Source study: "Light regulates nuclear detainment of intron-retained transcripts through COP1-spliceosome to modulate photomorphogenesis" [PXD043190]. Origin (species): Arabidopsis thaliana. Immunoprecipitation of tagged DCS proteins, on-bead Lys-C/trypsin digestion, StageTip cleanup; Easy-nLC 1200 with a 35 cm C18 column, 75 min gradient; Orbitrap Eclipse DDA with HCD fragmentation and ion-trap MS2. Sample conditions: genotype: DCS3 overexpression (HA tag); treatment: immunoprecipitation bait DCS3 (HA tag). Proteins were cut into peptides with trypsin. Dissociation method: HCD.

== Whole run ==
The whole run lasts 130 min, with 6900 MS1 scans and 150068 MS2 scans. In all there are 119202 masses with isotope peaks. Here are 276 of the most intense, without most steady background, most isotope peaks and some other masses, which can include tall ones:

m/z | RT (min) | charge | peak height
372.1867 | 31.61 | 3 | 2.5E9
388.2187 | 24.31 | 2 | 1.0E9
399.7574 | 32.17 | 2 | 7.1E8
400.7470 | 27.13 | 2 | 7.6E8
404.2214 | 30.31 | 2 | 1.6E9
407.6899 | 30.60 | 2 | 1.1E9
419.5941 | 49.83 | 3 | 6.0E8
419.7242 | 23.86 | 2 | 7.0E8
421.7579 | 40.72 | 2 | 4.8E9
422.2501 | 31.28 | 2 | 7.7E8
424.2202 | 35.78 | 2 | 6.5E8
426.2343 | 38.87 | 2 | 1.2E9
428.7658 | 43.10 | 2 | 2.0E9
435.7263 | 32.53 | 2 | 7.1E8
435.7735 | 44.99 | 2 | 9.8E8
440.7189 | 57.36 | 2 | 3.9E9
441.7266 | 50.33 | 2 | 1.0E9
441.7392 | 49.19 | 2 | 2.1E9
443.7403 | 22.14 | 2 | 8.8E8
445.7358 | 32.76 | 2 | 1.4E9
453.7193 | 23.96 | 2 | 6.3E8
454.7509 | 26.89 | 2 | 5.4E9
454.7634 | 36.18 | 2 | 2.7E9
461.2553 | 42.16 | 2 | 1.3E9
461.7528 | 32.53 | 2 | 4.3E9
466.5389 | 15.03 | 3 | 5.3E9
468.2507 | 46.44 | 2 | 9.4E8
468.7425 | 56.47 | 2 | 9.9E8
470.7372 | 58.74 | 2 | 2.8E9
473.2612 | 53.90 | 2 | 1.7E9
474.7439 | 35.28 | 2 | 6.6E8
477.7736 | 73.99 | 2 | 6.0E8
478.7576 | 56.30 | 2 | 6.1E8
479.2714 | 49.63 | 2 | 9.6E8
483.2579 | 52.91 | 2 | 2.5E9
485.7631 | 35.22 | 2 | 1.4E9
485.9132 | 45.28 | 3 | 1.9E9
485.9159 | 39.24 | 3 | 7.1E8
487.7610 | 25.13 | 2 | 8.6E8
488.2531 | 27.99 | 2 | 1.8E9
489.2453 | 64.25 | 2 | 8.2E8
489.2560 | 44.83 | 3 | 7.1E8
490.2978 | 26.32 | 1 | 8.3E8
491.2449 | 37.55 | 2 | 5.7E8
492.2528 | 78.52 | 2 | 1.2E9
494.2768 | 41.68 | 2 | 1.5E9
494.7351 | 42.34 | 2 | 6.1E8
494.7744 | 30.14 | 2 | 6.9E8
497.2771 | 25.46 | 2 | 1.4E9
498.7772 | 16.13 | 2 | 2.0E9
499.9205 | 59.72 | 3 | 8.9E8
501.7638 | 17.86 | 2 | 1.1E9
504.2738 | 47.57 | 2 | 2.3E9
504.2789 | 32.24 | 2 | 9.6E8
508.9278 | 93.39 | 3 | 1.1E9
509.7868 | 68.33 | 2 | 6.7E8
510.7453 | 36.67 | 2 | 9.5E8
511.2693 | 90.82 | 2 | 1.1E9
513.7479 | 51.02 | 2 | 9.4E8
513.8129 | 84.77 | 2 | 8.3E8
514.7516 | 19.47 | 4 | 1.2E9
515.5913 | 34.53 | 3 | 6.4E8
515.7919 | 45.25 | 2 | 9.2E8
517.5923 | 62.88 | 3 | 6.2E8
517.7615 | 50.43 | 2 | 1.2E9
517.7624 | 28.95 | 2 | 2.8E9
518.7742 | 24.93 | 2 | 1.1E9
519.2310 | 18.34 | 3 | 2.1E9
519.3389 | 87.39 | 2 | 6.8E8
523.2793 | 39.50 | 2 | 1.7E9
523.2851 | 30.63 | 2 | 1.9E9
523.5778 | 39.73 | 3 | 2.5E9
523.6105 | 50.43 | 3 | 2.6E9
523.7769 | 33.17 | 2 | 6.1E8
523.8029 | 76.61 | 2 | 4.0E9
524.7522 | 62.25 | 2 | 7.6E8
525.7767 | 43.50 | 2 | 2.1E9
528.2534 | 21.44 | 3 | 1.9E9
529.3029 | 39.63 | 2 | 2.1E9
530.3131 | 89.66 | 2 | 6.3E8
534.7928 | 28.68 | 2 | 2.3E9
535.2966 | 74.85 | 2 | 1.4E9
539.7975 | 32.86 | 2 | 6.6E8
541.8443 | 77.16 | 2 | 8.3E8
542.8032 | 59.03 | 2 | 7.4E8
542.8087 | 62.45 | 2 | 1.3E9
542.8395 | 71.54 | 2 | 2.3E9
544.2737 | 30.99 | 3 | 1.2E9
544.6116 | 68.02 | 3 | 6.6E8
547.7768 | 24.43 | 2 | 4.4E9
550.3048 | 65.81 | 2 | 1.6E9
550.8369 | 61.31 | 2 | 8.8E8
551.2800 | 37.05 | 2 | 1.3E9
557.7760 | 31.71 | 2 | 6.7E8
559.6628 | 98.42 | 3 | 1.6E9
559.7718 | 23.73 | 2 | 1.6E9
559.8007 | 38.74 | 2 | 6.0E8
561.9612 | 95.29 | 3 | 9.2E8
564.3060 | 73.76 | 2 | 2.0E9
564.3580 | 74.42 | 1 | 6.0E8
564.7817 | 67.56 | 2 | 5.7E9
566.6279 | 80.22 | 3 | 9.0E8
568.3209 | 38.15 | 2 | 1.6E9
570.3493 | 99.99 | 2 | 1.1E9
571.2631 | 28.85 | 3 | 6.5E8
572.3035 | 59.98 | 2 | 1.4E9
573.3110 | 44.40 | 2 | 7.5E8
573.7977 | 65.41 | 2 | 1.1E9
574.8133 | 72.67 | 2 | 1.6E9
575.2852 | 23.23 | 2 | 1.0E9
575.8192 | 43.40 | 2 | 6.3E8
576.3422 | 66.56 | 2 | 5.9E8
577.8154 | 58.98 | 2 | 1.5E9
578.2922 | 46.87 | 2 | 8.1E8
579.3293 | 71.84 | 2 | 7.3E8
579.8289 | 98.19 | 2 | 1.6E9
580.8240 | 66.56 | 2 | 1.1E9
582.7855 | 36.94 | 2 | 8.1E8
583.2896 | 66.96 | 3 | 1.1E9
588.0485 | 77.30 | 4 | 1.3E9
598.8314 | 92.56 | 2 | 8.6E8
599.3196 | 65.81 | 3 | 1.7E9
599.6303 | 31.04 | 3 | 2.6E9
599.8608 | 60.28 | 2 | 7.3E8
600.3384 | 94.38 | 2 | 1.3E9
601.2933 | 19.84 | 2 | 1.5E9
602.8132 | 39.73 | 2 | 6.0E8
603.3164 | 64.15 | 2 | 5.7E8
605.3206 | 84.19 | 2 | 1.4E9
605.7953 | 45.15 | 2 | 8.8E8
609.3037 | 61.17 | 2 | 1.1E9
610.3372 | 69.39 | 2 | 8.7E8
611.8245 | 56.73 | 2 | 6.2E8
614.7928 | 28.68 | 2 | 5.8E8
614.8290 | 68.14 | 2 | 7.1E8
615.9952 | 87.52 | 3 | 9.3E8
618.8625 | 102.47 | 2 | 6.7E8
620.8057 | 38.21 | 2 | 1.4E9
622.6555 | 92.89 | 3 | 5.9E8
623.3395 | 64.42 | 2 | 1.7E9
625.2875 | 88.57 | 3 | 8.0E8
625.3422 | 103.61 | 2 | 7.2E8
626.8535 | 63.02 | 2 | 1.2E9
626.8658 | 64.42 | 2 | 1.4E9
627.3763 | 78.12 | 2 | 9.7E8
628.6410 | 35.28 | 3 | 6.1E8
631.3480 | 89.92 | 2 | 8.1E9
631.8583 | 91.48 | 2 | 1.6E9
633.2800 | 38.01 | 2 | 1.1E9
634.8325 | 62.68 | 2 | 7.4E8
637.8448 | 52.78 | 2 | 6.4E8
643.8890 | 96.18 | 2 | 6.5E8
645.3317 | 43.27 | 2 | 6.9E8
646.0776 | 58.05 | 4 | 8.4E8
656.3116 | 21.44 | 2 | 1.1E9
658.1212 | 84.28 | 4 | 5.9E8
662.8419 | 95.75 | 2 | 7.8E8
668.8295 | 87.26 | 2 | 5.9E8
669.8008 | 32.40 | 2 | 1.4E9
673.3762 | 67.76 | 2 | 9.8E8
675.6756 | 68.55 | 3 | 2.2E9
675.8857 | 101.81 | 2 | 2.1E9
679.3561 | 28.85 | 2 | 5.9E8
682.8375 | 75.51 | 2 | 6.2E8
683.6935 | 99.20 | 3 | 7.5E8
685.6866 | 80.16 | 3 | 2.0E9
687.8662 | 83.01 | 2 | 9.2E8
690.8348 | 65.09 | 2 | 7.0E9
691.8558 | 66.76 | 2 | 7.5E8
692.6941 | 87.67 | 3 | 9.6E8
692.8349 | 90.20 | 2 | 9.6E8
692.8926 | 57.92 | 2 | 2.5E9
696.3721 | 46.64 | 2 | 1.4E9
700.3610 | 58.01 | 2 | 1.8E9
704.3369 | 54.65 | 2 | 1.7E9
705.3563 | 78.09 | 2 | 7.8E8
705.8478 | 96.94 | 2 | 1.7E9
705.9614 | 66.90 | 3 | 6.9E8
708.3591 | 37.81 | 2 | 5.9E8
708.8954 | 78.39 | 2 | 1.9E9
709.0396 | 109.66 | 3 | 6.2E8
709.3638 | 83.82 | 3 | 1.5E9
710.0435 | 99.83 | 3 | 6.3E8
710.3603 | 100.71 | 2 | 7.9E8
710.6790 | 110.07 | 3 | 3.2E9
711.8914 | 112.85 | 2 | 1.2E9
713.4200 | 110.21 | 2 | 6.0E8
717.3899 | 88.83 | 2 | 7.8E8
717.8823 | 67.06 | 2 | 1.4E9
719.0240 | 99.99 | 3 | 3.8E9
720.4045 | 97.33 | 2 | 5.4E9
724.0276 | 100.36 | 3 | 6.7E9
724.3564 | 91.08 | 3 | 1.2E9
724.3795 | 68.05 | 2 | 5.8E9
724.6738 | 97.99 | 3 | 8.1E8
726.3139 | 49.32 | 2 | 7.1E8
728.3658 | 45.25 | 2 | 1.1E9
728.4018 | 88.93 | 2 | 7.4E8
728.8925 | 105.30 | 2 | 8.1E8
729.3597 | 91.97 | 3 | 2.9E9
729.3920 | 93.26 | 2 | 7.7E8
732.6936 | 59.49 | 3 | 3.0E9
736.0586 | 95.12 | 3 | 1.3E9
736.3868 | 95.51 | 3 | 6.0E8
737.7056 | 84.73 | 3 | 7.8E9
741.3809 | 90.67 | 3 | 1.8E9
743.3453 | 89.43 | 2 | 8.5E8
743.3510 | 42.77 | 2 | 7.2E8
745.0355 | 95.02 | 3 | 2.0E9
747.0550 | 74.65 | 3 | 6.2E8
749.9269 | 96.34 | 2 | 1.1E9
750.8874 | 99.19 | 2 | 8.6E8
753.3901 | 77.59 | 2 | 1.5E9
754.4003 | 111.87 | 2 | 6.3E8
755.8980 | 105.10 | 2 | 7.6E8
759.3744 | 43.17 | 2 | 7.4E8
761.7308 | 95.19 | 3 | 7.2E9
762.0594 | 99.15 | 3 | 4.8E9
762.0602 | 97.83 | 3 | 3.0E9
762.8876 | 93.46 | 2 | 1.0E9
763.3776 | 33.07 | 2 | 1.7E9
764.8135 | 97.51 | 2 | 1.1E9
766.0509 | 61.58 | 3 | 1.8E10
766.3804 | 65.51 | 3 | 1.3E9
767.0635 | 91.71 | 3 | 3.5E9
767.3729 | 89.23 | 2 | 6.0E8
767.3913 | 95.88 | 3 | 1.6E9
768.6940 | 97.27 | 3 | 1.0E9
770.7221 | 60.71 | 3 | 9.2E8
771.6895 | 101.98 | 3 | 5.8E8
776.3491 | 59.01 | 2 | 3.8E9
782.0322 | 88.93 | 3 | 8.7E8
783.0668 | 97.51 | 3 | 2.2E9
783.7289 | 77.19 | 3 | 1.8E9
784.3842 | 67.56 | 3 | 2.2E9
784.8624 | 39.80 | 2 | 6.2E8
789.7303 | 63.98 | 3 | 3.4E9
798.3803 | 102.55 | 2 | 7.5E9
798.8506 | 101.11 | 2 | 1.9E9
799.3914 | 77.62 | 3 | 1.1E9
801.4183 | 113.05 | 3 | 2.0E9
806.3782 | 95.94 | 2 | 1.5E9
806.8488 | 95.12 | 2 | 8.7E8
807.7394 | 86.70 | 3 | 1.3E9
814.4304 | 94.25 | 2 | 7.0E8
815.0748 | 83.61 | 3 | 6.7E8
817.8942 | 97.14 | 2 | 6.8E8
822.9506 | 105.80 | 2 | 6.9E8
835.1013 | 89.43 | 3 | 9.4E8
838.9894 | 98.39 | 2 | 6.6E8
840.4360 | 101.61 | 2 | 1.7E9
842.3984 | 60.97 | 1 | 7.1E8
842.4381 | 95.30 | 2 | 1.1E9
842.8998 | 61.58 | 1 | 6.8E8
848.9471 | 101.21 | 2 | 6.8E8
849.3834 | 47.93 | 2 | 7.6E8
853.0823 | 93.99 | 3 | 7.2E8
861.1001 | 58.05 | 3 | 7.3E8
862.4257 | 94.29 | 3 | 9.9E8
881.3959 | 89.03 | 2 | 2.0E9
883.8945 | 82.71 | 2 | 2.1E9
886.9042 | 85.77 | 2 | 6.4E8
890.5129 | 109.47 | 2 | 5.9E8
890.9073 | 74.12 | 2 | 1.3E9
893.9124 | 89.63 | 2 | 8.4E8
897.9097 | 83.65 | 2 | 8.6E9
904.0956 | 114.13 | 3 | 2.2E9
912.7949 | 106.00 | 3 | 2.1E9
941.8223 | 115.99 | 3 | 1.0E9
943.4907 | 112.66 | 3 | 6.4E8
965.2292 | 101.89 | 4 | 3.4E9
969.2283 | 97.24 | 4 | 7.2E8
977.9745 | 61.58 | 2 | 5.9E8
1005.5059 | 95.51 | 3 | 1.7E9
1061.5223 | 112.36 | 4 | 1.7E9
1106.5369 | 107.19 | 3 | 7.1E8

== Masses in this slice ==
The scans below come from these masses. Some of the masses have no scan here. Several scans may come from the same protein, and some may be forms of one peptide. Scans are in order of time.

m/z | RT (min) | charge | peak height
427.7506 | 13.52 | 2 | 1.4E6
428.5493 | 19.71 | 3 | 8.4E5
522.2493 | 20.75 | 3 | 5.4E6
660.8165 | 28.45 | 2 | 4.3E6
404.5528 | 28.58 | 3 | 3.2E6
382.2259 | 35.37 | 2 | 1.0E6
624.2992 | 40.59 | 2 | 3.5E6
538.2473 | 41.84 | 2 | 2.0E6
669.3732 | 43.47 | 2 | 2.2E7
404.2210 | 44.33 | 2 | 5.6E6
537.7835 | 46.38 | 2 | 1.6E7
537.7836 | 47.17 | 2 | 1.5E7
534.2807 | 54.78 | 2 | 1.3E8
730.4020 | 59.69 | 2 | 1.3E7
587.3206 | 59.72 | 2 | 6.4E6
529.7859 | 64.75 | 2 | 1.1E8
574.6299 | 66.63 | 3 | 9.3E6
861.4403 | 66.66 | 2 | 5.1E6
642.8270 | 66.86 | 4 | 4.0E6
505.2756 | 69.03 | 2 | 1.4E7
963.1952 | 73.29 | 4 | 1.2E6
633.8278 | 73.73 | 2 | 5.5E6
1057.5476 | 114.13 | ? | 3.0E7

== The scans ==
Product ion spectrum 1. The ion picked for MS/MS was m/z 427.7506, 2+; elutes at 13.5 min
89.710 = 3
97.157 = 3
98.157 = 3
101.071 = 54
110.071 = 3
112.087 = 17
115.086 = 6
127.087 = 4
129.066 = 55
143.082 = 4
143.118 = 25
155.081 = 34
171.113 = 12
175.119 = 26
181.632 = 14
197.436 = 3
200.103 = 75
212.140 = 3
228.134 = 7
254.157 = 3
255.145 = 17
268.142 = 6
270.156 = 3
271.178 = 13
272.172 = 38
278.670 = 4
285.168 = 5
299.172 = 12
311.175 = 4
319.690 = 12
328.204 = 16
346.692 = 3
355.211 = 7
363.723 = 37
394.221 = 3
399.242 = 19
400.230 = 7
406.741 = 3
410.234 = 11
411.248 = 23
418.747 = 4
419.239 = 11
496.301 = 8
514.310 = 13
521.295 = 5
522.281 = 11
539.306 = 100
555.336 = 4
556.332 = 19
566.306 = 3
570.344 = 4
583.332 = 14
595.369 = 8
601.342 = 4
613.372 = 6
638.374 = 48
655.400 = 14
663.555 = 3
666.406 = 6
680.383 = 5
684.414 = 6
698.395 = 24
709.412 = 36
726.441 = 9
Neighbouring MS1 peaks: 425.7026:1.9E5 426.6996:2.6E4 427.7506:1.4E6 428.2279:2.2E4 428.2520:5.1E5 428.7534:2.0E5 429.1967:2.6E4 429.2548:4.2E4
Peptide call: GAAVQRPR (confidence 0.99)
From: Small ribosomal subunit protein eS7x (RPS7C, Q8LD03)
Labelled peaks:
  101.07 a2
  112.09 imm R-NH3
  115.09 int(AA-CO)
  129.07 b2
  143.08 int(AA)
  143.12 int(AV-CO)
  171.11 int(AV)
  175.12 y1
  200.10 b3
  228.13 int(VQ)
  255.15 y2-NH3
  270.16 y4-NH3^2+
  271.18 a4
  272.17 y2
  278.67 y4^2+
  285.17 int(QR)
  299.17 b4
  319.69 y5-NH3^2+
  328.20 y5^2+
  355.21 y6-NH3^2+
  363.72 y6^2+
  399.24 y7^2+
  411.25 y3-NH3
  418.75 prec-H2O^2+
  419.24 prec-NH3^2+
  539.31 y4-NH3
  555.34 a6
  556.33 y4
  566.31 b6-NH3
  583.33 b6
  638.37 y5-NH3
  655.40 y5
  680.38 b7
  709.41 y6-NH3
  726.44 y6

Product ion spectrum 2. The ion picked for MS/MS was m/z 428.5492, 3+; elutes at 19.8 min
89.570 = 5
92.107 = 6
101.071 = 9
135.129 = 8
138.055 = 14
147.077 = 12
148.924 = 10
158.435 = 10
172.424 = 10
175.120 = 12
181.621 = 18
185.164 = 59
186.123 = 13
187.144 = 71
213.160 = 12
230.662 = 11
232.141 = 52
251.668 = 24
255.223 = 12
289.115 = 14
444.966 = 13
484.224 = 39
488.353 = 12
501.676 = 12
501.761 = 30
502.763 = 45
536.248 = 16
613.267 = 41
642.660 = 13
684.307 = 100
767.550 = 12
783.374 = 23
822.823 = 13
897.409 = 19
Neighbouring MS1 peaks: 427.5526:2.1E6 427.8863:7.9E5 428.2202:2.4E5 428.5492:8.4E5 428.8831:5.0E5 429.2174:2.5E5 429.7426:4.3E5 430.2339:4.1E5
Peptide call: VLSSNVAEHDGR (confidence 0.99)
From: PsbP domain-containing protein 4, chloroplastic (PPD4, O49292)
Labelled peaks:
  175.12 y1
  185.16 a2
  213.16 b2
  232.14 y2
  289.12 int(SSN)
  484.22 y4
  536.25 y10^2+
  613.27 y5
  684.31 y6
  783.37 y7
  897.41 y8

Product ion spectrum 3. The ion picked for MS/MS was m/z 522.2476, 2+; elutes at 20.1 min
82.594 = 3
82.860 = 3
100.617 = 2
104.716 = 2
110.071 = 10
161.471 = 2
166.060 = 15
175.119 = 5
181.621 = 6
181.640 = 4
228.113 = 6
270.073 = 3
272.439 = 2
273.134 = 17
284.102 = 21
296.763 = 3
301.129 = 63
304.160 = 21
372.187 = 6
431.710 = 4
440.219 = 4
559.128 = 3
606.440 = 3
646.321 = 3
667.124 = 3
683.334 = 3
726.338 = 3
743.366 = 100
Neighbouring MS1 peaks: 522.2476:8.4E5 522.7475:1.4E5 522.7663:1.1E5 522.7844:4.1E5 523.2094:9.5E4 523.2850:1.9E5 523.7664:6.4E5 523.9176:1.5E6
Peptide call: YHPGLGDER (confidence 0.80)
From: Probable xyloglucan 6-xylosyltransferase 5 (XXT5, Q9CA75) (or a close relative), if the peptide is right
Labelled peaks:
  110.07 imm H
  175.12 y1
  273.13 a2
  301.13 b2
  304.16 y2
  372.19 y7^2+
  431.71 y8-H2O^2+
  726.34 y7-NH3
  743.37 y7

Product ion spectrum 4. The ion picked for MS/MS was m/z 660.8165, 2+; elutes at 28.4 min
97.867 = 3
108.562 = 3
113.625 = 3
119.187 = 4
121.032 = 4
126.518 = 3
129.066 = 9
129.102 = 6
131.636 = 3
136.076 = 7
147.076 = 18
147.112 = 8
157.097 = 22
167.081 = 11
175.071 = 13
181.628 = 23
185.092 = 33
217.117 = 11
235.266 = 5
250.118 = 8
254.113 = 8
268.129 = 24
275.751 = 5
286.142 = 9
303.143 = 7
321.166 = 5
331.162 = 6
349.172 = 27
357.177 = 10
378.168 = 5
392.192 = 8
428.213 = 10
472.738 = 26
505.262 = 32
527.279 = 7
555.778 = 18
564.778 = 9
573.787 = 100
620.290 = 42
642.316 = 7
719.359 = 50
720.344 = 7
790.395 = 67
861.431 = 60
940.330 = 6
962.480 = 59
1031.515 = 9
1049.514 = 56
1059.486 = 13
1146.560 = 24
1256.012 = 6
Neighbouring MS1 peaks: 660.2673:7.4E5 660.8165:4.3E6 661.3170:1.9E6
Peptide call: SSPSTAAVDGVSDK (confidence 0.99)
From: Dynein beta chain, ciliary protein (At3g21400, Q9LIF6)
Labelled peaks:
  129.10 y1-H2O
  147.08 a2
  147.11 y1
  157.10 int(GV)
  167.08 int(SP-H2O)
  175.07 b2
  185.09 int(SP)
  254.11 b3-H2O
  268.13 int(PST-H2O)
  286.14 int(PST)
  331.16 y3-H2O
  349.17 y3
  357.18 int(PSTA)
  428.21 int(PSTAA)
  472.74 y10-H2O^2+
  505.26 y5
  527.28 int(PSTAAV)
  564.78 y12-H2O^2+
  573.79 y12^2+
  620.29 y6
  719.36 y7
  790.40 y8
  861.43 y9
  962.48 y10
  1049.51 y11
  1146.56 y12

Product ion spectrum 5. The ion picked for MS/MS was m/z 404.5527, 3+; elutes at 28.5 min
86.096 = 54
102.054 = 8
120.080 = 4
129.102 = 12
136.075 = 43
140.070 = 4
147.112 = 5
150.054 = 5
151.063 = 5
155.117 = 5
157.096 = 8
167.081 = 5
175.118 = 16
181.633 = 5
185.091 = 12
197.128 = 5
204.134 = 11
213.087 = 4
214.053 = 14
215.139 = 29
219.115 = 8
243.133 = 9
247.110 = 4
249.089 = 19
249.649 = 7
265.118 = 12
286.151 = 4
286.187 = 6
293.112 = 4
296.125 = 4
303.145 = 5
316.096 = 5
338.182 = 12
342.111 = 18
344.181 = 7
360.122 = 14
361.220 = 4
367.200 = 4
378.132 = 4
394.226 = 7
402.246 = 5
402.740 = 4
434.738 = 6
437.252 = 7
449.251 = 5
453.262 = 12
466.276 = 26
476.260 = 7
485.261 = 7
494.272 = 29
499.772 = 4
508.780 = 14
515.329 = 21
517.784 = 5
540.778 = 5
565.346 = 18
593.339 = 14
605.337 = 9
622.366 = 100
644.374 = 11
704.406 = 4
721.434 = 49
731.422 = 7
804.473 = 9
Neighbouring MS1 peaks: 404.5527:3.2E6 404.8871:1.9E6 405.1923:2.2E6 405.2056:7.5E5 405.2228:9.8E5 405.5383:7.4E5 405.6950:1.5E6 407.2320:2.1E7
Peptide call: LETM(+15.99)VGVYRK (confidence 0.99)
From: Small ribosomal subunit protein eS7x (RPS7C, Q8LD03) (or a close relative)
Labelled peaks:
  86.10 imm L/I
  102.05 imm E
  129.10 y1-H2O
  136.08 imm Y
  147.11 y1
  157.10 int(VG)
  215.14 a2
  219.12 int(M(+15.99)V-CO)
  243.13 b2
  247.11 int(M(+15.99)V)
  249.09 int(TM(+15.99))
  286.19 y2-NH3
  344.18 b3
  360.12 int(ETM(+15.99)-H2O)
  361.22 y6^2+
  378.13 int(ETM(+15.99))
  402.74 y7-CH4SO^2+
  434.74 y7^2+
  449.25 y3-NH3
  453.26 y8-CH4SO^2+
  466.28 y3
  476.26 y8-H2O^2+
  485.26 y8^2+
  540.78 y9-H2O^2+
  565.35 y4
  605.34 y5-NH3
  622.37 y5
  704.41 y6-NH3
  721.43 y6
  804.47 y7-CH4SO

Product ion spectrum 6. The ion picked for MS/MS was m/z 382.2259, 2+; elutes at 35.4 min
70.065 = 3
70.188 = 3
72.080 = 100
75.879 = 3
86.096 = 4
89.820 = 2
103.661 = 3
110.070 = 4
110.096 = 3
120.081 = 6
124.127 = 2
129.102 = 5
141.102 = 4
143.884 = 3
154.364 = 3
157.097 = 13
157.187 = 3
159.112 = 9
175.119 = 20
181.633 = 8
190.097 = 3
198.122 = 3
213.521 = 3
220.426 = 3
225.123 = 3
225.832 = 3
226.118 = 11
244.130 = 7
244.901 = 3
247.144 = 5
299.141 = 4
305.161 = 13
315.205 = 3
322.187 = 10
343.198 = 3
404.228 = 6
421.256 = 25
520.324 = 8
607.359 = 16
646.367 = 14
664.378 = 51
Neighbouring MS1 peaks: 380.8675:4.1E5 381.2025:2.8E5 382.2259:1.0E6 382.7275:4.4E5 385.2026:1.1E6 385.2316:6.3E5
Peptide call: VGSVVFR (confidence 0.99)
From: Protein RST1 (RST1, Q7XZF5)
Labelled peaks:
  72.08 imm V
  120.08 imm F
  129.10 a2
  157.10 b2
  175.12 y1
  226.12 b3-H2O
  244.13 b3
  247.14 int(VF)
  305.16 y2-NH3
  315.21 a4
  322.19 y2
  343.20 b4
  404.23 y3-NH3
  421.26 y3
  520.32 y4
  607.36 y5
  646.37 y6-H2O
  664.38 y6

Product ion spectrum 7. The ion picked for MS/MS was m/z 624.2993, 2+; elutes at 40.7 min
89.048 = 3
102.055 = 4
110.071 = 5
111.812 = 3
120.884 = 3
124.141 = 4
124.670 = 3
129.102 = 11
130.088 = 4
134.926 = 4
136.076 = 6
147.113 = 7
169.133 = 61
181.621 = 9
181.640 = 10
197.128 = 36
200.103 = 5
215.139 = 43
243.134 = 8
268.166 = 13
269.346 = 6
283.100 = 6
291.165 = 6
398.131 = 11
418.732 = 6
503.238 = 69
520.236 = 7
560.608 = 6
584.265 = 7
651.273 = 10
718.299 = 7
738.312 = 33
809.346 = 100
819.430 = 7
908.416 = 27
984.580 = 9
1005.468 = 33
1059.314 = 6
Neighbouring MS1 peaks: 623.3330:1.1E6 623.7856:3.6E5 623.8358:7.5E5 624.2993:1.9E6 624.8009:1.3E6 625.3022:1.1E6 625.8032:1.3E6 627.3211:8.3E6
Peptide call: EIPVASMDNSGK (confidence 0.99)
From: Coatomer subunit beta'-1 (At1g79990, Q9CAA0)
Labelled peaks:
  102.06 a1
  129.10 y1-H2O
  130.09 y1-NH3
  147.11 y1
  169.13 int(PV-CO)
  197.13 int(PV)
  215.14 a2
  243.13 b2
  268.17 int(PVA)
  291.17 y3
  503.24 y10^2+
  520.24 y5
  651.27 y6
  738.31 y7
  809.35 y8
  908.42 y9
  1005.47 y10

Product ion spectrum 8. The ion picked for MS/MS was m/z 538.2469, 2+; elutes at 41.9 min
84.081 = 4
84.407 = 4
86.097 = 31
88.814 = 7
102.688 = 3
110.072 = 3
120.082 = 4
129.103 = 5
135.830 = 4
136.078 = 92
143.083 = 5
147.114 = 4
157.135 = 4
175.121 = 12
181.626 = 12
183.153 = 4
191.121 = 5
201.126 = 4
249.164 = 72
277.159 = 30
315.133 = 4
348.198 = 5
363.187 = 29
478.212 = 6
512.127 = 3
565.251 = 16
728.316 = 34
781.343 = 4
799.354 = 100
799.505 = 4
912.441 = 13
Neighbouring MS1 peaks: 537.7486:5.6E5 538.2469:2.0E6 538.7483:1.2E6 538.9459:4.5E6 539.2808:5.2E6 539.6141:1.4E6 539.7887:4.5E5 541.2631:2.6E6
Peptide call: YLAYSDGMR (confidence 0.99)
From: chlorophyllase (AT9943_LOCUS1703, A0A7G2DRS7) (or a close relative)
Labelled peaks:
  86.10 imm L/I
  136.08 imm Y
  175.12 y1
  249.16 a2
  277.16 b2
  348.20 b3
  363.19 y3
  478.21 y4
  565.25 y5
  728.32 y6
  781.34 y7-H2O
  799.35 y7
  912.44 y8

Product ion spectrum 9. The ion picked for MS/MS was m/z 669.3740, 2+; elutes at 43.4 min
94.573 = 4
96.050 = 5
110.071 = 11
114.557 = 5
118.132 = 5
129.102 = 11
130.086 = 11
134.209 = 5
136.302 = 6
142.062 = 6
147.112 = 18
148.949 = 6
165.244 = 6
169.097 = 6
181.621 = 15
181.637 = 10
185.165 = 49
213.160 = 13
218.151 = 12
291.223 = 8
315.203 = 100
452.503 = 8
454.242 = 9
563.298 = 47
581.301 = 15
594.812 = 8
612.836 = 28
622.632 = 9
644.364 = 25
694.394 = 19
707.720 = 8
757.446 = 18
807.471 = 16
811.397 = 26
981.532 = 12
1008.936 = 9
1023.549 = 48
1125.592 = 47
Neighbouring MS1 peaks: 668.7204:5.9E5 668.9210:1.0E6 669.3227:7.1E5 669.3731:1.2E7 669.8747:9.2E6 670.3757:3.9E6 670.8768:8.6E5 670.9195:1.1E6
Peptide call: not identified

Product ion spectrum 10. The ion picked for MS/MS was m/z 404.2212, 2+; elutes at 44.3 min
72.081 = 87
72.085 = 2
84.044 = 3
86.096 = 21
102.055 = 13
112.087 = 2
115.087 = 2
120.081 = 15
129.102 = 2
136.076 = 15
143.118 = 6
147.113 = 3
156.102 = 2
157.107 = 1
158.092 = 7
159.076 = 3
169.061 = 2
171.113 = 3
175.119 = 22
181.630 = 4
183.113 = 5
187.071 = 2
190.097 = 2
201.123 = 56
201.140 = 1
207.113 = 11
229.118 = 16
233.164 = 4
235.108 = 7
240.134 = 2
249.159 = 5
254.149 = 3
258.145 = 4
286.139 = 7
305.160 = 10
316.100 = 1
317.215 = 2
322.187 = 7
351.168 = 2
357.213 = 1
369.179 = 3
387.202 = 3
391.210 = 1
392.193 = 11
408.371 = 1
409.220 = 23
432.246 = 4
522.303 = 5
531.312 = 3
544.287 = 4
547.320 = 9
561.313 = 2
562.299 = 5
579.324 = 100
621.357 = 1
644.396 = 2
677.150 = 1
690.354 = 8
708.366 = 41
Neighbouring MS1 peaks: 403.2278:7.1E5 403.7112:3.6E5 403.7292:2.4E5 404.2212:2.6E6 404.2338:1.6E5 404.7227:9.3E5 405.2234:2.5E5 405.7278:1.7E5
Peptide call: VEGISFR (confidence 0.95)
From: Protein TIC 22, chloroplastic (TIC22, Q9SZB2)
Labelled peaks:
  72.08 imm V
  84.04 imm E-H2O
  86.10 imm L/I
  102.06 imm E
  112.09 imm R-NH3
  120.08 imm F
  143.12 int(GI-CO)
  157.11 y1-H2O
  158.09 y1-NH3
  159.08 int(EG-CO)
  169.06 int(EG-H2O)
  171.11 int(GI)
  175.12 y1
  187.07 int(EG)
  201.12 a2
  207.11 int(SF-CO)
  229.12 b2
  235.11 int(SF)
  258.15 a3
  286.14 b3
  305.16 y2-NH3
  322.19 y2
  391.21 y3-H2O
  392.19 y3-NH3
  409.22 y3
  522.30 y4
  561.31 y5-H2O
  562.30 y5-NH3
  579.32 y5
  690.35 y6-H2O
  708.37 y6

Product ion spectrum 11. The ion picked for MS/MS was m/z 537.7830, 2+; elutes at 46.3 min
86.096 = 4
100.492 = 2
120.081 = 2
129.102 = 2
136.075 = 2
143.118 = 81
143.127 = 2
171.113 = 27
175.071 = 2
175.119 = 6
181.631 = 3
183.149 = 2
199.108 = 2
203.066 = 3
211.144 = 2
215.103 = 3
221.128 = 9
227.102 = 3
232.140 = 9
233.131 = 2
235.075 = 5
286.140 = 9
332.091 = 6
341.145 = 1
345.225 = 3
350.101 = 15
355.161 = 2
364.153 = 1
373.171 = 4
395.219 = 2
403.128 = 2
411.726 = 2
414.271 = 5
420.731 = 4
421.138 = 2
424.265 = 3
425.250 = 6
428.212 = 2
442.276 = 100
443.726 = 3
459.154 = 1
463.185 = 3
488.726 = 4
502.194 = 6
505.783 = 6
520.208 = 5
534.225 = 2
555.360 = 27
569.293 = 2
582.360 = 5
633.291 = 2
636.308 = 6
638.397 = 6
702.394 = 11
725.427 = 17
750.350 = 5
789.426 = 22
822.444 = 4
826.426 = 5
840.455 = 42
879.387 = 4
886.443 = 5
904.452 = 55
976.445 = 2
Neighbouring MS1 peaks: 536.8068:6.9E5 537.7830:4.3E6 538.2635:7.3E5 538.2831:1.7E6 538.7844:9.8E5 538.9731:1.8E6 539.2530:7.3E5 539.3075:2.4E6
Peptide call: VTM(+15.99)DGIPIGR (confidence 0.99)
From: Auxin-responsive protein IAA11 (IAA11, Q38829)
Labelled peaks:
  86.10 imm L/I
  175.12 y1
  232.14 y2
  286.14 int(DGI)
  345.23 y3
  421.14 int(TM(+15.99)DG)
  424.27 y4-H2O
  425.25 y4-NH3
  442.28 y4
  463.19 b4
  502.19 b5-H2O
  505.78 prec-CH4SO^2+
  520.21 b5
  555.36 y5
  569.29 b6-CH4SO
  633.29 b6

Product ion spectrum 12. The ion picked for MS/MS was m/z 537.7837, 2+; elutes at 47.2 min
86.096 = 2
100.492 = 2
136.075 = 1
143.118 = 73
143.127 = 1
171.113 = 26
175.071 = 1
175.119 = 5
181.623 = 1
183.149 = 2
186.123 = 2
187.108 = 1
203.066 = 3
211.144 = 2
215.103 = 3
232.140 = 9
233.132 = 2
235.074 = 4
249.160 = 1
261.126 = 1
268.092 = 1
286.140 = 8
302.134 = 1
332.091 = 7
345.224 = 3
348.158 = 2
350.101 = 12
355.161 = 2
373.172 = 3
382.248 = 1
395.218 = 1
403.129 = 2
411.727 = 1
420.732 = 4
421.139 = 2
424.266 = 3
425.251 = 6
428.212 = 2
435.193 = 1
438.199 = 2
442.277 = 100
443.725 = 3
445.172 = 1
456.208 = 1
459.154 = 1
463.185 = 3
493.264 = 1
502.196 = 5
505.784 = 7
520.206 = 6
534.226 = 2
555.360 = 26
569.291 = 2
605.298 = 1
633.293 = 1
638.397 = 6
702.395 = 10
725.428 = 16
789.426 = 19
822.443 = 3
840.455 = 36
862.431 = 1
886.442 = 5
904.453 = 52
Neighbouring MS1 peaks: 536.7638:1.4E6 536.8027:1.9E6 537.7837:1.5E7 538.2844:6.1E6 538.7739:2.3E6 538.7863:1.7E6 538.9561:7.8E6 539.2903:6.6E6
The same precursor as scan 11. Shared peaks include that scan's b4, b5, b6, y1, y2, y3, y4 and y5.
Peptide call: VTM(+15.99)DGIPIGR (confidence 0.99)
From: Auxin-responsive protein IAA11 (IAA11, Q38829)
Labelled peaks:
  86.10 imm L/I
  175.12 y1
  232.14 y2
  286.14 int(DGI)
  345.22 y3
  348.16 b3
  421.14 int(TM(+15.99)DG)
  424.27 y4-H2O
  425.25 y4-NH3
  435.19 a4
  442.28 y4
  445.17 b4-H2O
  456.21 b5-CH4SO
  463.19 b4
  502.20 b5-H2O
  505.78 prec-CH4SO^2+
  520.21 b5
  555.36 y5
  569.29 b6-CH4SO
  605.30 a6
  633.29 b6

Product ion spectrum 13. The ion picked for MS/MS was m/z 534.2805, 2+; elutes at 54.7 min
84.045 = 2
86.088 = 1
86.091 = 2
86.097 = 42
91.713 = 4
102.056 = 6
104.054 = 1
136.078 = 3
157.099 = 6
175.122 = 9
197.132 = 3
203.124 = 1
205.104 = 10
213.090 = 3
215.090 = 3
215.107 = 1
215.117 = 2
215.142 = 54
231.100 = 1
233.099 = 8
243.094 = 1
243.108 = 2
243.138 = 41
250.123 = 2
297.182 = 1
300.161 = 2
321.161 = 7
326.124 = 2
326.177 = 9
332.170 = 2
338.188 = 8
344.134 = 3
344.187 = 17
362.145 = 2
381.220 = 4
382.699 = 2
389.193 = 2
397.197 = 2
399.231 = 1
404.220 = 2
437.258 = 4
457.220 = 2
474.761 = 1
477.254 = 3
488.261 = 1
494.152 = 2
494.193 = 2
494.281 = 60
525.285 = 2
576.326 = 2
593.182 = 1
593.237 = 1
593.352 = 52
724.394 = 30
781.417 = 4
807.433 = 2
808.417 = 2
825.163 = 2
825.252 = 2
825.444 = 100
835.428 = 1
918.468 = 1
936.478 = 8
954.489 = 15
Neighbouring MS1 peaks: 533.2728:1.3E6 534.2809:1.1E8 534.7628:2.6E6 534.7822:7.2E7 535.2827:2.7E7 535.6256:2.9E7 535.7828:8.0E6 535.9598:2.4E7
Peptide call: LETMVGVYR (confidence 0.99)
From: Small ribosomal subunit protein eS7x (RPS7C, Q8LD03) (or a close relative)
Labelled peaks:
  84.05 imm E-H2O
  86.10 imm L/I
  102.06 imm E
  104.05 imm M
  136.08 imm Y
  157.10 int(VG)
  175.12 y1
  205.10 int(TM-CO)
  213.09 int(ET-H2O)
  215.09 int(TM-H2O)
  215.14 a2
  231.10 int(ET)
  233.10 int(TM)
  243.14 b2
  297.18 y5^2+
  321.16 y2-NH3
  326.18 b3-H2O
  332.17 int(TMV)
  338.19 y2
  344.13 int(ETM-H2O)
  344.19 b3
  362.15 int(ETM)
  389.19 int(TMVG)
  404.22 y7-H2O^2+
  437.26 y3
  457.22 b4-H2O
  477.25 y4-NH3
  494.28 y4
  525.29 prec-H2O^2+
  576.33 y5-NH3
  593.35 y5
  724.39 y6
  807.43 y7-H2O
  808.42 y7-NH3
  825.44 y7
  936.48 y8-H2O
  954.49 y8

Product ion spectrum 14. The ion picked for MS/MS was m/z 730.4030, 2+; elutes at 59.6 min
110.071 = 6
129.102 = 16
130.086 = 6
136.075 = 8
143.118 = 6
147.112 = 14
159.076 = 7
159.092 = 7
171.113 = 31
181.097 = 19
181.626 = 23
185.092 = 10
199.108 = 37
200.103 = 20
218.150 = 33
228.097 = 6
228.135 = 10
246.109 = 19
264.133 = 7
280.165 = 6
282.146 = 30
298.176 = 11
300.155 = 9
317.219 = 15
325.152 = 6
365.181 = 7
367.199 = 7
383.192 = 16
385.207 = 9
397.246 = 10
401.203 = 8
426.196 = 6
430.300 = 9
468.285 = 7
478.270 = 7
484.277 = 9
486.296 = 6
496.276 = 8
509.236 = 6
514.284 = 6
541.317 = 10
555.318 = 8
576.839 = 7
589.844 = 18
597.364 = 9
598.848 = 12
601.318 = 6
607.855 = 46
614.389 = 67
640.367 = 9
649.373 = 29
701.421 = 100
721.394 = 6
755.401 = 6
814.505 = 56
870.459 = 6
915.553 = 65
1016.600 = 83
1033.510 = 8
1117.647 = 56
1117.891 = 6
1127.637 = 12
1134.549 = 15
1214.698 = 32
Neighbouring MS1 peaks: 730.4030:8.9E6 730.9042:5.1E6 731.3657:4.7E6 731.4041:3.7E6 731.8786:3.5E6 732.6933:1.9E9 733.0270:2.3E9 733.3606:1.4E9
Peptide call: SGTPTTTLSPSLVAK (confidence 0.99)
From: Protein TIC 22, chloroplastic (TIC22, Q9SZB2)
Labelled peaks:
  129.10 y1-H2O
  130.09 y1-NH3
  143.12 int(VA-CO)
  147.11 y1
  159.08 int(GT)
  171.11 int(VA)
  181.10 int(TP-H2O)
  185.09 int(SP)
  199.11 int(TP)
  218.15 y2
  228.10 b3-H2O
  246.11 b3
  280.17 int(LSP-H2O)
  282.15 int(TPT-H2O)
  298.18 int(LSP)
  300.16 int(TPT)
  317.22 y3
  325.15 b4-H2O
  385.21 int(LSPS)
  397.25 int(PSLV)
  401.20 int(TPTT)
  426.20 b5-H2O
  430.30 y4
  468.29 int(PSLVA)
  514.28 int(PTTTL)
  597.36 y6-NH3
  598.85 y12-H2O^2+
  601.32 int(PTTTLS)
  607.86 y12^2+
  614.39 y6
  649.37 y13-H2O^2+
  701.42 y7
  721.39 prec-H2O^2+
  814.51 y8
  915.55 y9
  1016.60 y10
  1117.65 y11
  1214.70 y12

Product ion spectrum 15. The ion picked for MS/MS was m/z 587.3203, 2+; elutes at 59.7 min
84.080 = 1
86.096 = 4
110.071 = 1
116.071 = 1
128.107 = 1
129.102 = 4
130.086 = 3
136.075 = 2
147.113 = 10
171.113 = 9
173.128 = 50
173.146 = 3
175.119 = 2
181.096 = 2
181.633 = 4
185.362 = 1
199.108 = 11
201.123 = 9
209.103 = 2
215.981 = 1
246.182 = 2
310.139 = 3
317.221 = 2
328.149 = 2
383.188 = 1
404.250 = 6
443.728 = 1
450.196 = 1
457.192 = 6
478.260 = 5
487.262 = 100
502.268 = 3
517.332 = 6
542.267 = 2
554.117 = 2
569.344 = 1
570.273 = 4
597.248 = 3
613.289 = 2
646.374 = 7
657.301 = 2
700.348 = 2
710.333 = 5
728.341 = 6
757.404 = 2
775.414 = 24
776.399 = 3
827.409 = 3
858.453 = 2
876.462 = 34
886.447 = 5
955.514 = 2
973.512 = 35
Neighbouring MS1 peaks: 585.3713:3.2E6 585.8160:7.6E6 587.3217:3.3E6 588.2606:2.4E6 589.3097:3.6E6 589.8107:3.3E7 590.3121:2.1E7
Peptide call: SLPTEELSAVK (confidence 0.99)
From: Dynein beta chain, ciliary protein (At3g21400, Q9LIF6)
Labelled peaks:
  84.08 imm K-NH3
  86.10 imm L/I
  129.10 y1-H2O
  130.09 y1-NH3
  147.11 y1
  171.11 int(AV)
  173.13 a2
  181.10 int(PT-H2O)
  199.11 int(PT)
  201.12 b2
  246.18 y2
  310.14 int(PTE-H2O)
  317.22 y3
  328.15 int(PTE)
  404.25 y4
  457.19 int(PTEE)
  478.26 y9-H2O^2+
  487.26 y9^2+
  517.33 y5
  570.27 int(PTEEL)
  646.37 y6
  657.30 b6
  757.40 y7-H2O
  775.41 y7
  858.45 y8-H2O
  876.46 y8
  955.51 y9-H2O
  973.51 y9

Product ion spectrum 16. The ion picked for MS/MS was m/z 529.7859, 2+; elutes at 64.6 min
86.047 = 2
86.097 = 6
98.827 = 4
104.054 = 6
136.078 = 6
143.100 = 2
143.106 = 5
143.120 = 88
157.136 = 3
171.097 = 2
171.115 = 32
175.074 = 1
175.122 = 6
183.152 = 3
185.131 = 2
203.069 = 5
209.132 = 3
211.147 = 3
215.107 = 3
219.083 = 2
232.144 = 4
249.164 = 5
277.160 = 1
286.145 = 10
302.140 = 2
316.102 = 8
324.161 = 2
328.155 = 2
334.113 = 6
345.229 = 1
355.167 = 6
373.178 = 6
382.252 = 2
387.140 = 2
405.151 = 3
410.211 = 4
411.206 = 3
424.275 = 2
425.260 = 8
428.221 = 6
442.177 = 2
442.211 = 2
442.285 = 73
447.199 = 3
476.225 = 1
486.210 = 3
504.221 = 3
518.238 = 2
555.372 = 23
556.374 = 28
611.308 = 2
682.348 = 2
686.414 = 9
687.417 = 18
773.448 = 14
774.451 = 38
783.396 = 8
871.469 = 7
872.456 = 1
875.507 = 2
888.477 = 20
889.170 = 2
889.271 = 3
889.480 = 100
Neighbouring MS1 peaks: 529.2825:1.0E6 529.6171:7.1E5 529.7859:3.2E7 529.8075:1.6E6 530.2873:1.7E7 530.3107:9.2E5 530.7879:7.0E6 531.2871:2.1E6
Relative to scan 11, the neutral mass is about 15.99 Da lighter. Shared peaks include that scan's y1, y2, y3, y4 and y5. Shifted by that mass: scan 11's b4 to 447.20, b5 to 504.22.
Peptide call: VTMDGIPIGR (confidence 0.99)
From: Auxin-responsive protein IAA11 (IAA11, Q38829)
Labelled peaks:
  86.10 imm L/I
  104.05 imm M
  175.12 y1
  232.14 y2
  286.15 int(DGI)
  345.23 y3
  405.15 int(TMDG)
  424.28 y4-H2O
  425.26 y4-NH3
  442.29 y4
  447.20 b4
  476.23 a5
  486.21 b5-H2O
  504.22 b5
  555.37 y5

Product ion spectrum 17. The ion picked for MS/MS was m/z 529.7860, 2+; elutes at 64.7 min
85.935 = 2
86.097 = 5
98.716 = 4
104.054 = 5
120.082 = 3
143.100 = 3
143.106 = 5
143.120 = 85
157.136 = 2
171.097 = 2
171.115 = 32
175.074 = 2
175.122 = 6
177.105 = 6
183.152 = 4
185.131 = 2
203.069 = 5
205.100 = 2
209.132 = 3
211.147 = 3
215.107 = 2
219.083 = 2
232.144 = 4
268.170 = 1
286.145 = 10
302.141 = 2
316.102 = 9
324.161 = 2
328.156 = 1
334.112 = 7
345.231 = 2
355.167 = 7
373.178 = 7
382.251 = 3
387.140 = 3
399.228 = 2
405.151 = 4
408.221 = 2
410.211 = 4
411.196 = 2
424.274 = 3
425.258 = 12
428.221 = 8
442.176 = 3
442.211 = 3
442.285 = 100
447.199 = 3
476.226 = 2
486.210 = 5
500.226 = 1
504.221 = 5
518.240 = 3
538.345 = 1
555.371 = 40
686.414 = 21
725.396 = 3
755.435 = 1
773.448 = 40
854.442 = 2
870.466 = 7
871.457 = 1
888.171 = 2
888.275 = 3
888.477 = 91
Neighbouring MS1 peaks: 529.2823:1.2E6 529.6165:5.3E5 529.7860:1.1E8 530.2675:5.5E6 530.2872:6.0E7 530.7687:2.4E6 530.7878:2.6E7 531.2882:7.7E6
Same precursor as scan 16 and at about the same time. The peaks in common include that scan's b4, b5, y1, y2, y3, y4 and y5.
Peptide call: VTMDGIPIGR (confidence 0.99)
From: Auxin-responsive protein IAA11 (IAA11, Q38829)
Labelled peaks:
  86.10 imm L/I
  104.05 imm M
  175.12 y1
  232.14 y2
  268.17 int(GIP)
  286.15 int(DGI)
  345.23 y3
  405.15 int(TMDG)
  424.27 y4-H2O
  425.26 y4-NH3
  442.29 y4
  447.20 b4
  476.23 a5
  486.21 b5-H2O
  504.22 b5
  538.35 y5-NH3
  555.37 y5

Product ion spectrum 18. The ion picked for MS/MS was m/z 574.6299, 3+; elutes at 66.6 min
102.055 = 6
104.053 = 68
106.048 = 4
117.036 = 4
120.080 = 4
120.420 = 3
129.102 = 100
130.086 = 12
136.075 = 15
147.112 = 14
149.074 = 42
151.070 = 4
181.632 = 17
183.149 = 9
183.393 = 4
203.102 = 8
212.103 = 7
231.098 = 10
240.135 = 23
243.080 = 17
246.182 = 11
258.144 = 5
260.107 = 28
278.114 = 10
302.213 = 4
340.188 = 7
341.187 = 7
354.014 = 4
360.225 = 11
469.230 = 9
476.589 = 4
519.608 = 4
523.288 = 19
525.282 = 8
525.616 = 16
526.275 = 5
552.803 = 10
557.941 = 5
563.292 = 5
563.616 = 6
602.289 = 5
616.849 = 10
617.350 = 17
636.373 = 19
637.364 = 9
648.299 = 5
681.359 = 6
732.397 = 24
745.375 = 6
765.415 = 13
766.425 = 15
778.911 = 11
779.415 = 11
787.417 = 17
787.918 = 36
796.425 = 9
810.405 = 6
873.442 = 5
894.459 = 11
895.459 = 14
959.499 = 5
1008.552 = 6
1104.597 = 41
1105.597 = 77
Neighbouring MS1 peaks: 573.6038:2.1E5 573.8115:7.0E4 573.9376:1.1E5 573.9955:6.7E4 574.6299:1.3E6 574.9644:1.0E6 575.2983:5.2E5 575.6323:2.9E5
Peptide call: MQTEKPLEELYNVK (confidence 0.99)
From: (S)-ureidoglycine aminohydrolase cupin domain-containing protein (Q8LCZ1)
Labelled peaks:
  102.06 imm E
  104.05 imm M
  129.10 y1-H2O
  130.09 y1-NH3
  136.08 imm Y
  147.11 y1
  243.08 b2-NH3
  246.18 y2
  260.11 b2
  340.19 int(PLE)
  360.23 y3
  469.23 int(PLEE)
  523.29 y4
  552.80 y9^2+
  616.85 y10^2+
  636.37 y5
  745.38 int(PLEELY)
  765.42 y6
  787.42 y13-NH3^2+
  894.46 y7
  1104.60 y9

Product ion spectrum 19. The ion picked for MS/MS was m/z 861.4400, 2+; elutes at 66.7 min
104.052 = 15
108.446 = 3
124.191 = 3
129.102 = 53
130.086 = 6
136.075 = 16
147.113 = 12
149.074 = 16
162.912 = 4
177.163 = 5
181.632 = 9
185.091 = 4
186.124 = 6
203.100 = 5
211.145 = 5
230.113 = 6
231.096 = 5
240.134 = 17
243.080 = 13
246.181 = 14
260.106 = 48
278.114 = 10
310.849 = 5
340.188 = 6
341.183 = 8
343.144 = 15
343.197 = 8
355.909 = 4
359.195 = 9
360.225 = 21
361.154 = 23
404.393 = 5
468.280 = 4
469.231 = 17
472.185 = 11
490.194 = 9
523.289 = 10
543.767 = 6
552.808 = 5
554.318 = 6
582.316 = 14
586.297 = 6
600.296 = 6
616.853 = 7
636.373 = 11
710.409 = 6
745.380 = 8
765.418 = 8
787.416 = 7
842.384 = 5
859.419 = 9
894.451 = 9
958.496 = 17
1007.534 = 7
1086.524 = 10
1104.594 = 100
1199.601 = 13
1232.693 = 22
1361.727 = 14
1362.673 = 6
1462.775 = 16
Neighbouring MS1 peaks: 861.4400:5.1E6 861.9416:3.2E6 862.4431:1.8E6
The same neutral mass as scan 18, in a different charge state and at about the same time. Shared peaks include scan 18's y3, y4, y5, y6, y7, y9, y9^2+ and y10^2+.
Peptide call: MQTEKPLEELYNVK (confidence 0.99)
From: (S)-ureidoglycine aminohydrolase cupin domain-containing protein (Q8LCZ1)
Labelled peaks:
  104.05 imm M
  129.10 y1-H2O
  130.09 y1-NH3
  136.08 imm Y
  147.11 y1
  211.15 int(PL)
  230.11 int(QT)
  231.10 int(TE)
  243.08 b2-NH3
  246.18 y2
  260.11 b2
  278.11 int(YN)
  340.19 int(PLE)
  341.18 int(TEK-H2O)
  343.14 b3-H2O
  343.20 y3-NH3
  359.20 int(TEK)
  360.23 y3
  361.15 b3
  468.28 int(EKPL)
  469.23 int(PLEE)
  472.19 b4-H2O
  490.19 b4
  523.29 y4
  543.77 b9^2+
  552.81 y9^2+
  582.32 int(PLEEL)
  600.30 b10^2+
  616.85 y10^2+
  636.37 y5
  745.38 int(PLEELY)
  765.42 y6
  787.42 y13-NH3^2+
  894.45 y7
  1007.53 y8
  1086.52 b9
  1104.59 y9
  1199.60 b10
  1232.69 y10
  1361.73 y11
  1362.67 b11
  1462.78 y12

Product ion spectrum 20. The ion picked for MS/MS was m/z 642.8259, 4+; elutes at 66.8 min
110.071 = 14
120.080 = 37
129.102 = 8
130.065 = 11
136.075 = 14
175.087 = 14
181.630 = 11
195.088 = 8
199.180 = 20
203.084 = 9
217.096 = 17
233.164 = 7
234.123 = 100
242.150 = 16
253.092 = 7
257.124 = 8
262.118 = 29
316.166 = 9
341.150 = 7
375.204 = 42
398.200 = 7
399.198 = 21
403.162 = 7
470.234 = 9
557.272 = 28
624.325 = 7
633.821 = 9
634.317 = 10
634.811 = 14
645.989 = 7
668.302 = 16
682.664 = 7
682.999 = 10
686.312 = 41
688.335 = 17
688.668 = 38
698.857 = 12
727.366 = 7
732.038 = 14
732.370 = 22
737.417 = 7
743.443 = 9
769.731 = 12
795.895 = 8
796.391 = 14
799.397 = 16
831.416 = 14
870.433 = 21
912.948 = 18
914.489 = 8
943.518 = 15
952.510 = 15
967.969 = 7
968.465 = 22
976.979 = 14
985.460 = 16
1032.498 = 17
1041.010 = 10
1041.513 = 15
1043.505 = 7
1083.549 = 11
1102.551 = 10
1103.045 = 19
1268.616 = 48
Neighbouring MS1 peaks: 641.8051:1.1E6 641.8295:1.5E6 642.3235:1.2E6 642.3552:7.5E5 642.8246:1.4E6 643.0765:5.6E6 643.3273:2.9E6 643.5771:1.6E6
Peptide call: NFLIQQYAGHKPSVDAIESAHDK (confidence 0.99)
From: Protein CHAPERONE-LIKE PROTEIN OF POR1, chloroplastic (C24_LOCUS15357, A0A5S9XJR6)
Labelled peaks:
  110.07 imm H
  120.08 imm F
  129.10 y1-H2O
  136.08 imm Y
  195.09 int(GH)
  234.12 a2
  242.15 int(IQ)
  253.09 int(HD)
  257.12 int(QQ)
  262.12 b2
  375.20 b3
  399.20 y3
  470.23 y4
  557.27 y5
  634.81 y12^2+
  668.30 y6-H2O
  686.31 y6
  698.86 y13^2+
  732.04 y20^3+
  732.37 y20^3+ 13C
  769.73 b21^3+
  795.90 y15^2+
  796.39 y15^2+ 13C
  799.40 y7
  831.42 y16^2+
  870.43 y8
  912.95 y17^2+
  967.97 y18-H2O^2+
  968.47 y18-NH3^2+
  976.98 y18^2+
  985.46 y9
  1032.50 y19-NH3^2+
  1041.01 y19^2+
  1041.51 b19-NH3^2+
  1268.62 y12

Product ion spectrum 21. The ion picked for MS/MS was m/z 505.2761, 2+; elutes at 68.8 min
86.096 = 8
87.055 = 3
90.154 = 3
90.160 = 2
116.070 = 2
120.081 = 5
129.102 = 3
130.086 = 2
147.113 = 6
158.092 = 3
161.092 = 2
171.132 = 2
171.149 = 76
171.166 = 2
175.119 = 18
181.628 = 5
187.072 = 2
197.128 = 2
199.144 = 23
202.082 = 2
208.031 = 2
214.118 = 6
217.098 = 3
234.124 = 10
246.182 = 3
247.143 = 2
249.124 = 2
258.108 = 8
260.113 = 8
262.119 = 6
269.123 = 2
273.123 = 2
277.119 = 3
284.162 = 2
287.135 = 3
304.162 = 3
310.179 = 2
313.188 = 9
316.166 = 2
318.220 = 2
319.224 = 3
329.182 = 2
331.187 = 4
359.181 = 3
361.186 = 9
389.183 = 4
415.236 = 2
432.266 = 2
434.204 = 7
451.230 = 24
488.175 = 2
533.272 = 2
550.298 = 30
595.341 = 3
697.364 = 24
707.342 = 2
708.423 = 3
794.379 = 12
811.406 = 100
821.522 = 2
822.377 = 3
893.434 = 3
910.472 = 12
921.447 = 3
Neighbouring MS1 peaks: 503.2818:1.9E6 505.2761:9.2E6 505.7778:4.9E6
Peptide call: VVNFVFER (confidence 0.99)
From: Protein CHAPERONE-LIKE PROTEIN OF POR1, chloroplastic (C24_LOCUS15357, A0A5S9XJR6)
Labelled peaks:
  87.06 imm N
  120.08 imm F
  158.09 y1-NH3
  171.15 a2
  175.12 y1
  199.14 b2
  214.12 int(VN)
  234.12 int(NF-CO)
  247.14 int(FV)
  249.12 int(FE-CO)
  262.12 int(NF)
  277.12 int(FE)
  287.14 y2-NH3
  304.16 y2
  313.19 b3
  361.19 int(VNF)
  434.20 y3-NH3
  451.23 y3
  533.27 y4-NH3
  550.30 y4
  697.36 y5
  794.38 y6-NH3
  811.41 y6
  910.47 y7

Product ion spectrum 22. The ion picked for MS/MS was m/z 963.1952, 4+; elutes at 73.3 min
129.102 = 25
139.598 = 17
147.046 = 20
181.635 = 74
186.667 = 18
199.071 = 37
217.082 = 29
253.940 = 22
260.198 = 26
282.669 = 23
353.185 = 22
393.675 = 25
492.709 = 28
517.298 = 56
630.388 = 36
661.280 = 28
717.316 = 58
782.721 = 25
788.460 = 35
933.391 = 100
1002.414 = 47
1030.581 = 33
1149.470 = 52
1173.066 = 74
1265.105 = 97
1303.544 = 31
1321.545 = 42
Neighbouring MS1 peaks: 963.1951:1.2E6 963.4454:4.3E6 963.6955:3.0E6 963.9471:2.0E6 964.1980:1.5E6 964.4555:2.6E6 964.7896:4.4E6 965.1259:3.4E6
Peptide call: RDTAGSESESEATPSPAEESGSGEDKEVEISAIGAEIK (confidence 0.90)
From: Preprotein translocase subunit SECE1 (SECE1, O23342)
Labelled peaks:
  129.10 y1-H2O
  199.07 int(DT-H2O)
  217.08 int(DT)
  260.20 y2
  353.19 int(PSPA)
  393.68 b8-H2O^2+
  517.30 y5
  630.39 y6
  661.28 b13^2+
  717.32 b7
  788.46 y8
  933.39 b9
  1002.41 b10-H2O
  1030.58 y10
  1149.47 b11
  1173.07 y23^2+
  1265.11 y25^2+
  1303.54 b13-H2O
  1321.55 b13

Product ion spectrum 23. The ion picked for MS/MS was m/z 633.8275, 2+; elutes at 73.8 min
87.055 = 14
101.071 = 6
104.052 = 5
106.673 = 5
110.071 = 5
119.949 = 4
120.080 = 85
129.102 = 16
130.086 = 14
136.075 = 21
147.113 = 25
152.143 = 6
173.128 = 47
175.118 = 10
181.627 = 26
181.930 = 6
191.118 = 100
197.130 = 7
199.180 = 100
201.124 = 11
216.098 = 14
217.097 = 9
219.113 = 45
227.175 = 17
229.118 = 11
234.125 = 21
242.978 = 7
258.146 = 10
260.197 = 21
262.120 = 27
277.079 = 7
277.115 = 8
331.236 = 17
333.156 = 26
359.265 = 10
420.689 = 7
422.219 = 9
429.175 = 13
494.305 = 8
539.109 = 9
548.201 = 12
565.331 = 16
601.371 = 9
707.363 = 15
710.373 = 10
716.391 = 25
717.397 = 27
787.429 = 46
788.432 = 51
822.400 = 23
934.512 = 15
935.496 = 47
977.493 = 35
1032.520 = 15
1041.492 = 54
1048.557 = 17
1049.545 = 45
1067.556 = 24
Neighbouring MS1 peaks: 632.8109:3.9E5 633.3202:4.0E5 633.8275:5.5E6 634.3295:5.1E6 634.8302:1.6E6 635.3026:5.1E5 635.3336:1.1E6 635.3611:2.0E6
Peptide call: AFNFADNQVLK (confidence 0.99)
From: Probable xyloglucan 6-xylosyltransferase 5 (XXT5, Q9CA75) (or a close relative)
Labelled peaks:
  87.06 imm N
  101.07 imm Q
  120.08 imm F
  129.10 y1-H2O
  130.09 y1-NH3
  147.11 y1
  191.12 a2
  219.11 b2
  260.20 y2
  333.16 b3
  359.27 y3
  429.18 int(ADNQ)
  601.37 y5
  716.39 y6
  787.43 y7

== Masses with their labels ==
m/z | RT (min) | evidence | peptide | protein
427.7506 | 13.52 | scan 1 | GAAVQRPR | RPS7C
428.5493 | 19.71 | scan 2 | VLSSNVAEHDGR | PPD4
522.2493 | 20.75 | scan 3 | YHPGLGDER (uncertain) | XXT5 (or a close relative), if the peptide is right
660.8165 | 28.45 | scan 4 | SSPSTAAVDGVSDK | Dynein beta chain, ciliary protein (Q9LIF6)
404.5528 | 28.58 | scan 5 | LETM(+15.99)VGVYRK | RPS7C (or a close relative)
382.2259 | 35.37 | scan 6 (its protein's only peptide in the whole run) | VGSVVFR | RST1 (rests on one peptide)
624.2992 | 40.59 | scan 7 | EIPVASMDNSGK | At1g79990
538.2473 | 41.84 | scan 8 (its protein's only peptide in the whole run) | YLAYSDGMR | chlorophyllase (A0A7G2DRS7) (or a close relative) (rests on one peptide)
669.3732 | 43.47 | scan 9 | unknown | -
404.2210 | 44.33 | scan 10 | VEGISFR | TIC22
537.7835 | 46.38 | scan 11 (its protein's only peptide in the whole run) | VTM(+15.99)DGIPIGR | IAA11 (rests on one peptide)
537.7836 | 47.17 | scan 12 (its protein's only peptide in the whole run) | VTM(+15.99)DGIPIGR | IAA11 (rests on one peptide)
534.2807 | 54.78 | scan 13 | LETMVGVYR | RPS7C (or a close relative)
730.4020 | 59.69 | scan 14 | SGTPTTTLSPSLVAK | TIC22
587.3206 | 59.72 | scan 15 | SLPTEELSAVK | Dynein beta chain, ciliary protein (Q9LIF6)
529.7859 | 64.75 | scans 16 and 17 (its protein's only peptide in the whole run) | VTMDGIPIGR | IAA11 (rests on one peptide)
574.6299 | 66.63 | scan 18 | MQTEKPLEELYNVK | (S)-ureidoglycine aminohydrolase cupin domain-containing protein (Q8LCZ1)
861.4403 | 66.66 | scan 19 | MQTEKPLEELYNVK | (S)-ureidoglycine aminohydrolase cupin domain-containing protein (Q8LCZ1)
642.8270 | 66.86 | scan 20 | NFLIQQYAGHKPSVDAIESAHDK | Protein CHAPERONE-LIKE PROTEIN OF POR1, chloroplastic (A0A5S9XJR6)
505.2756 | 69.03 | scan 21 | VVNFVFER | Protein CHAPERONE-LIKE PROTEIN OF POR1, chloroplastic (A0A5S9XJR6)
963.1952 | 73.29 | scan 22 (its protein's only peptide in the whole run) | RDTAGSESESEATPSPAEESGSGEDKEVEISAIGAEIK | SECE1 (rests on one peptide)
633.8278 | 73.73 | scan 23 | AFNFADNQVLK | XXT5 (or a close relative)
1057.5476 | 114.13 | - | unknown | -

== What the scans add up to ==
- Scans 1, 5 and 13: 3 peptides of Small ribosomal subunit protein eS7x (RPS7C, Q8LD03). These scans cover residues 108-115 and 167-176 of its 190 residues. 2 of the peptides could also come from a close relative.
- Scans 4 and 15: 2 peptides of Dynein beta chain, ciliary protein (At3g21400, Q9LIF6). These scans cover residues 29-53 of its 188 residues.
- Scans 10 and 14: 2 peptides of Protein TIC 22, chloroplastic (TIC22, Q9SZB2). These scans cover residues 63-77 and 149-155 of its 268 residues.
- Scans 20 and 21: 2 peptides of Protein CHAPERONE-LIKE PROTEIN OF POR1, chloroplastic (C24_LOCUS15357, A0A5S9XJR6). These scans cover residues 198-220 and 248-255 of its 365 residues.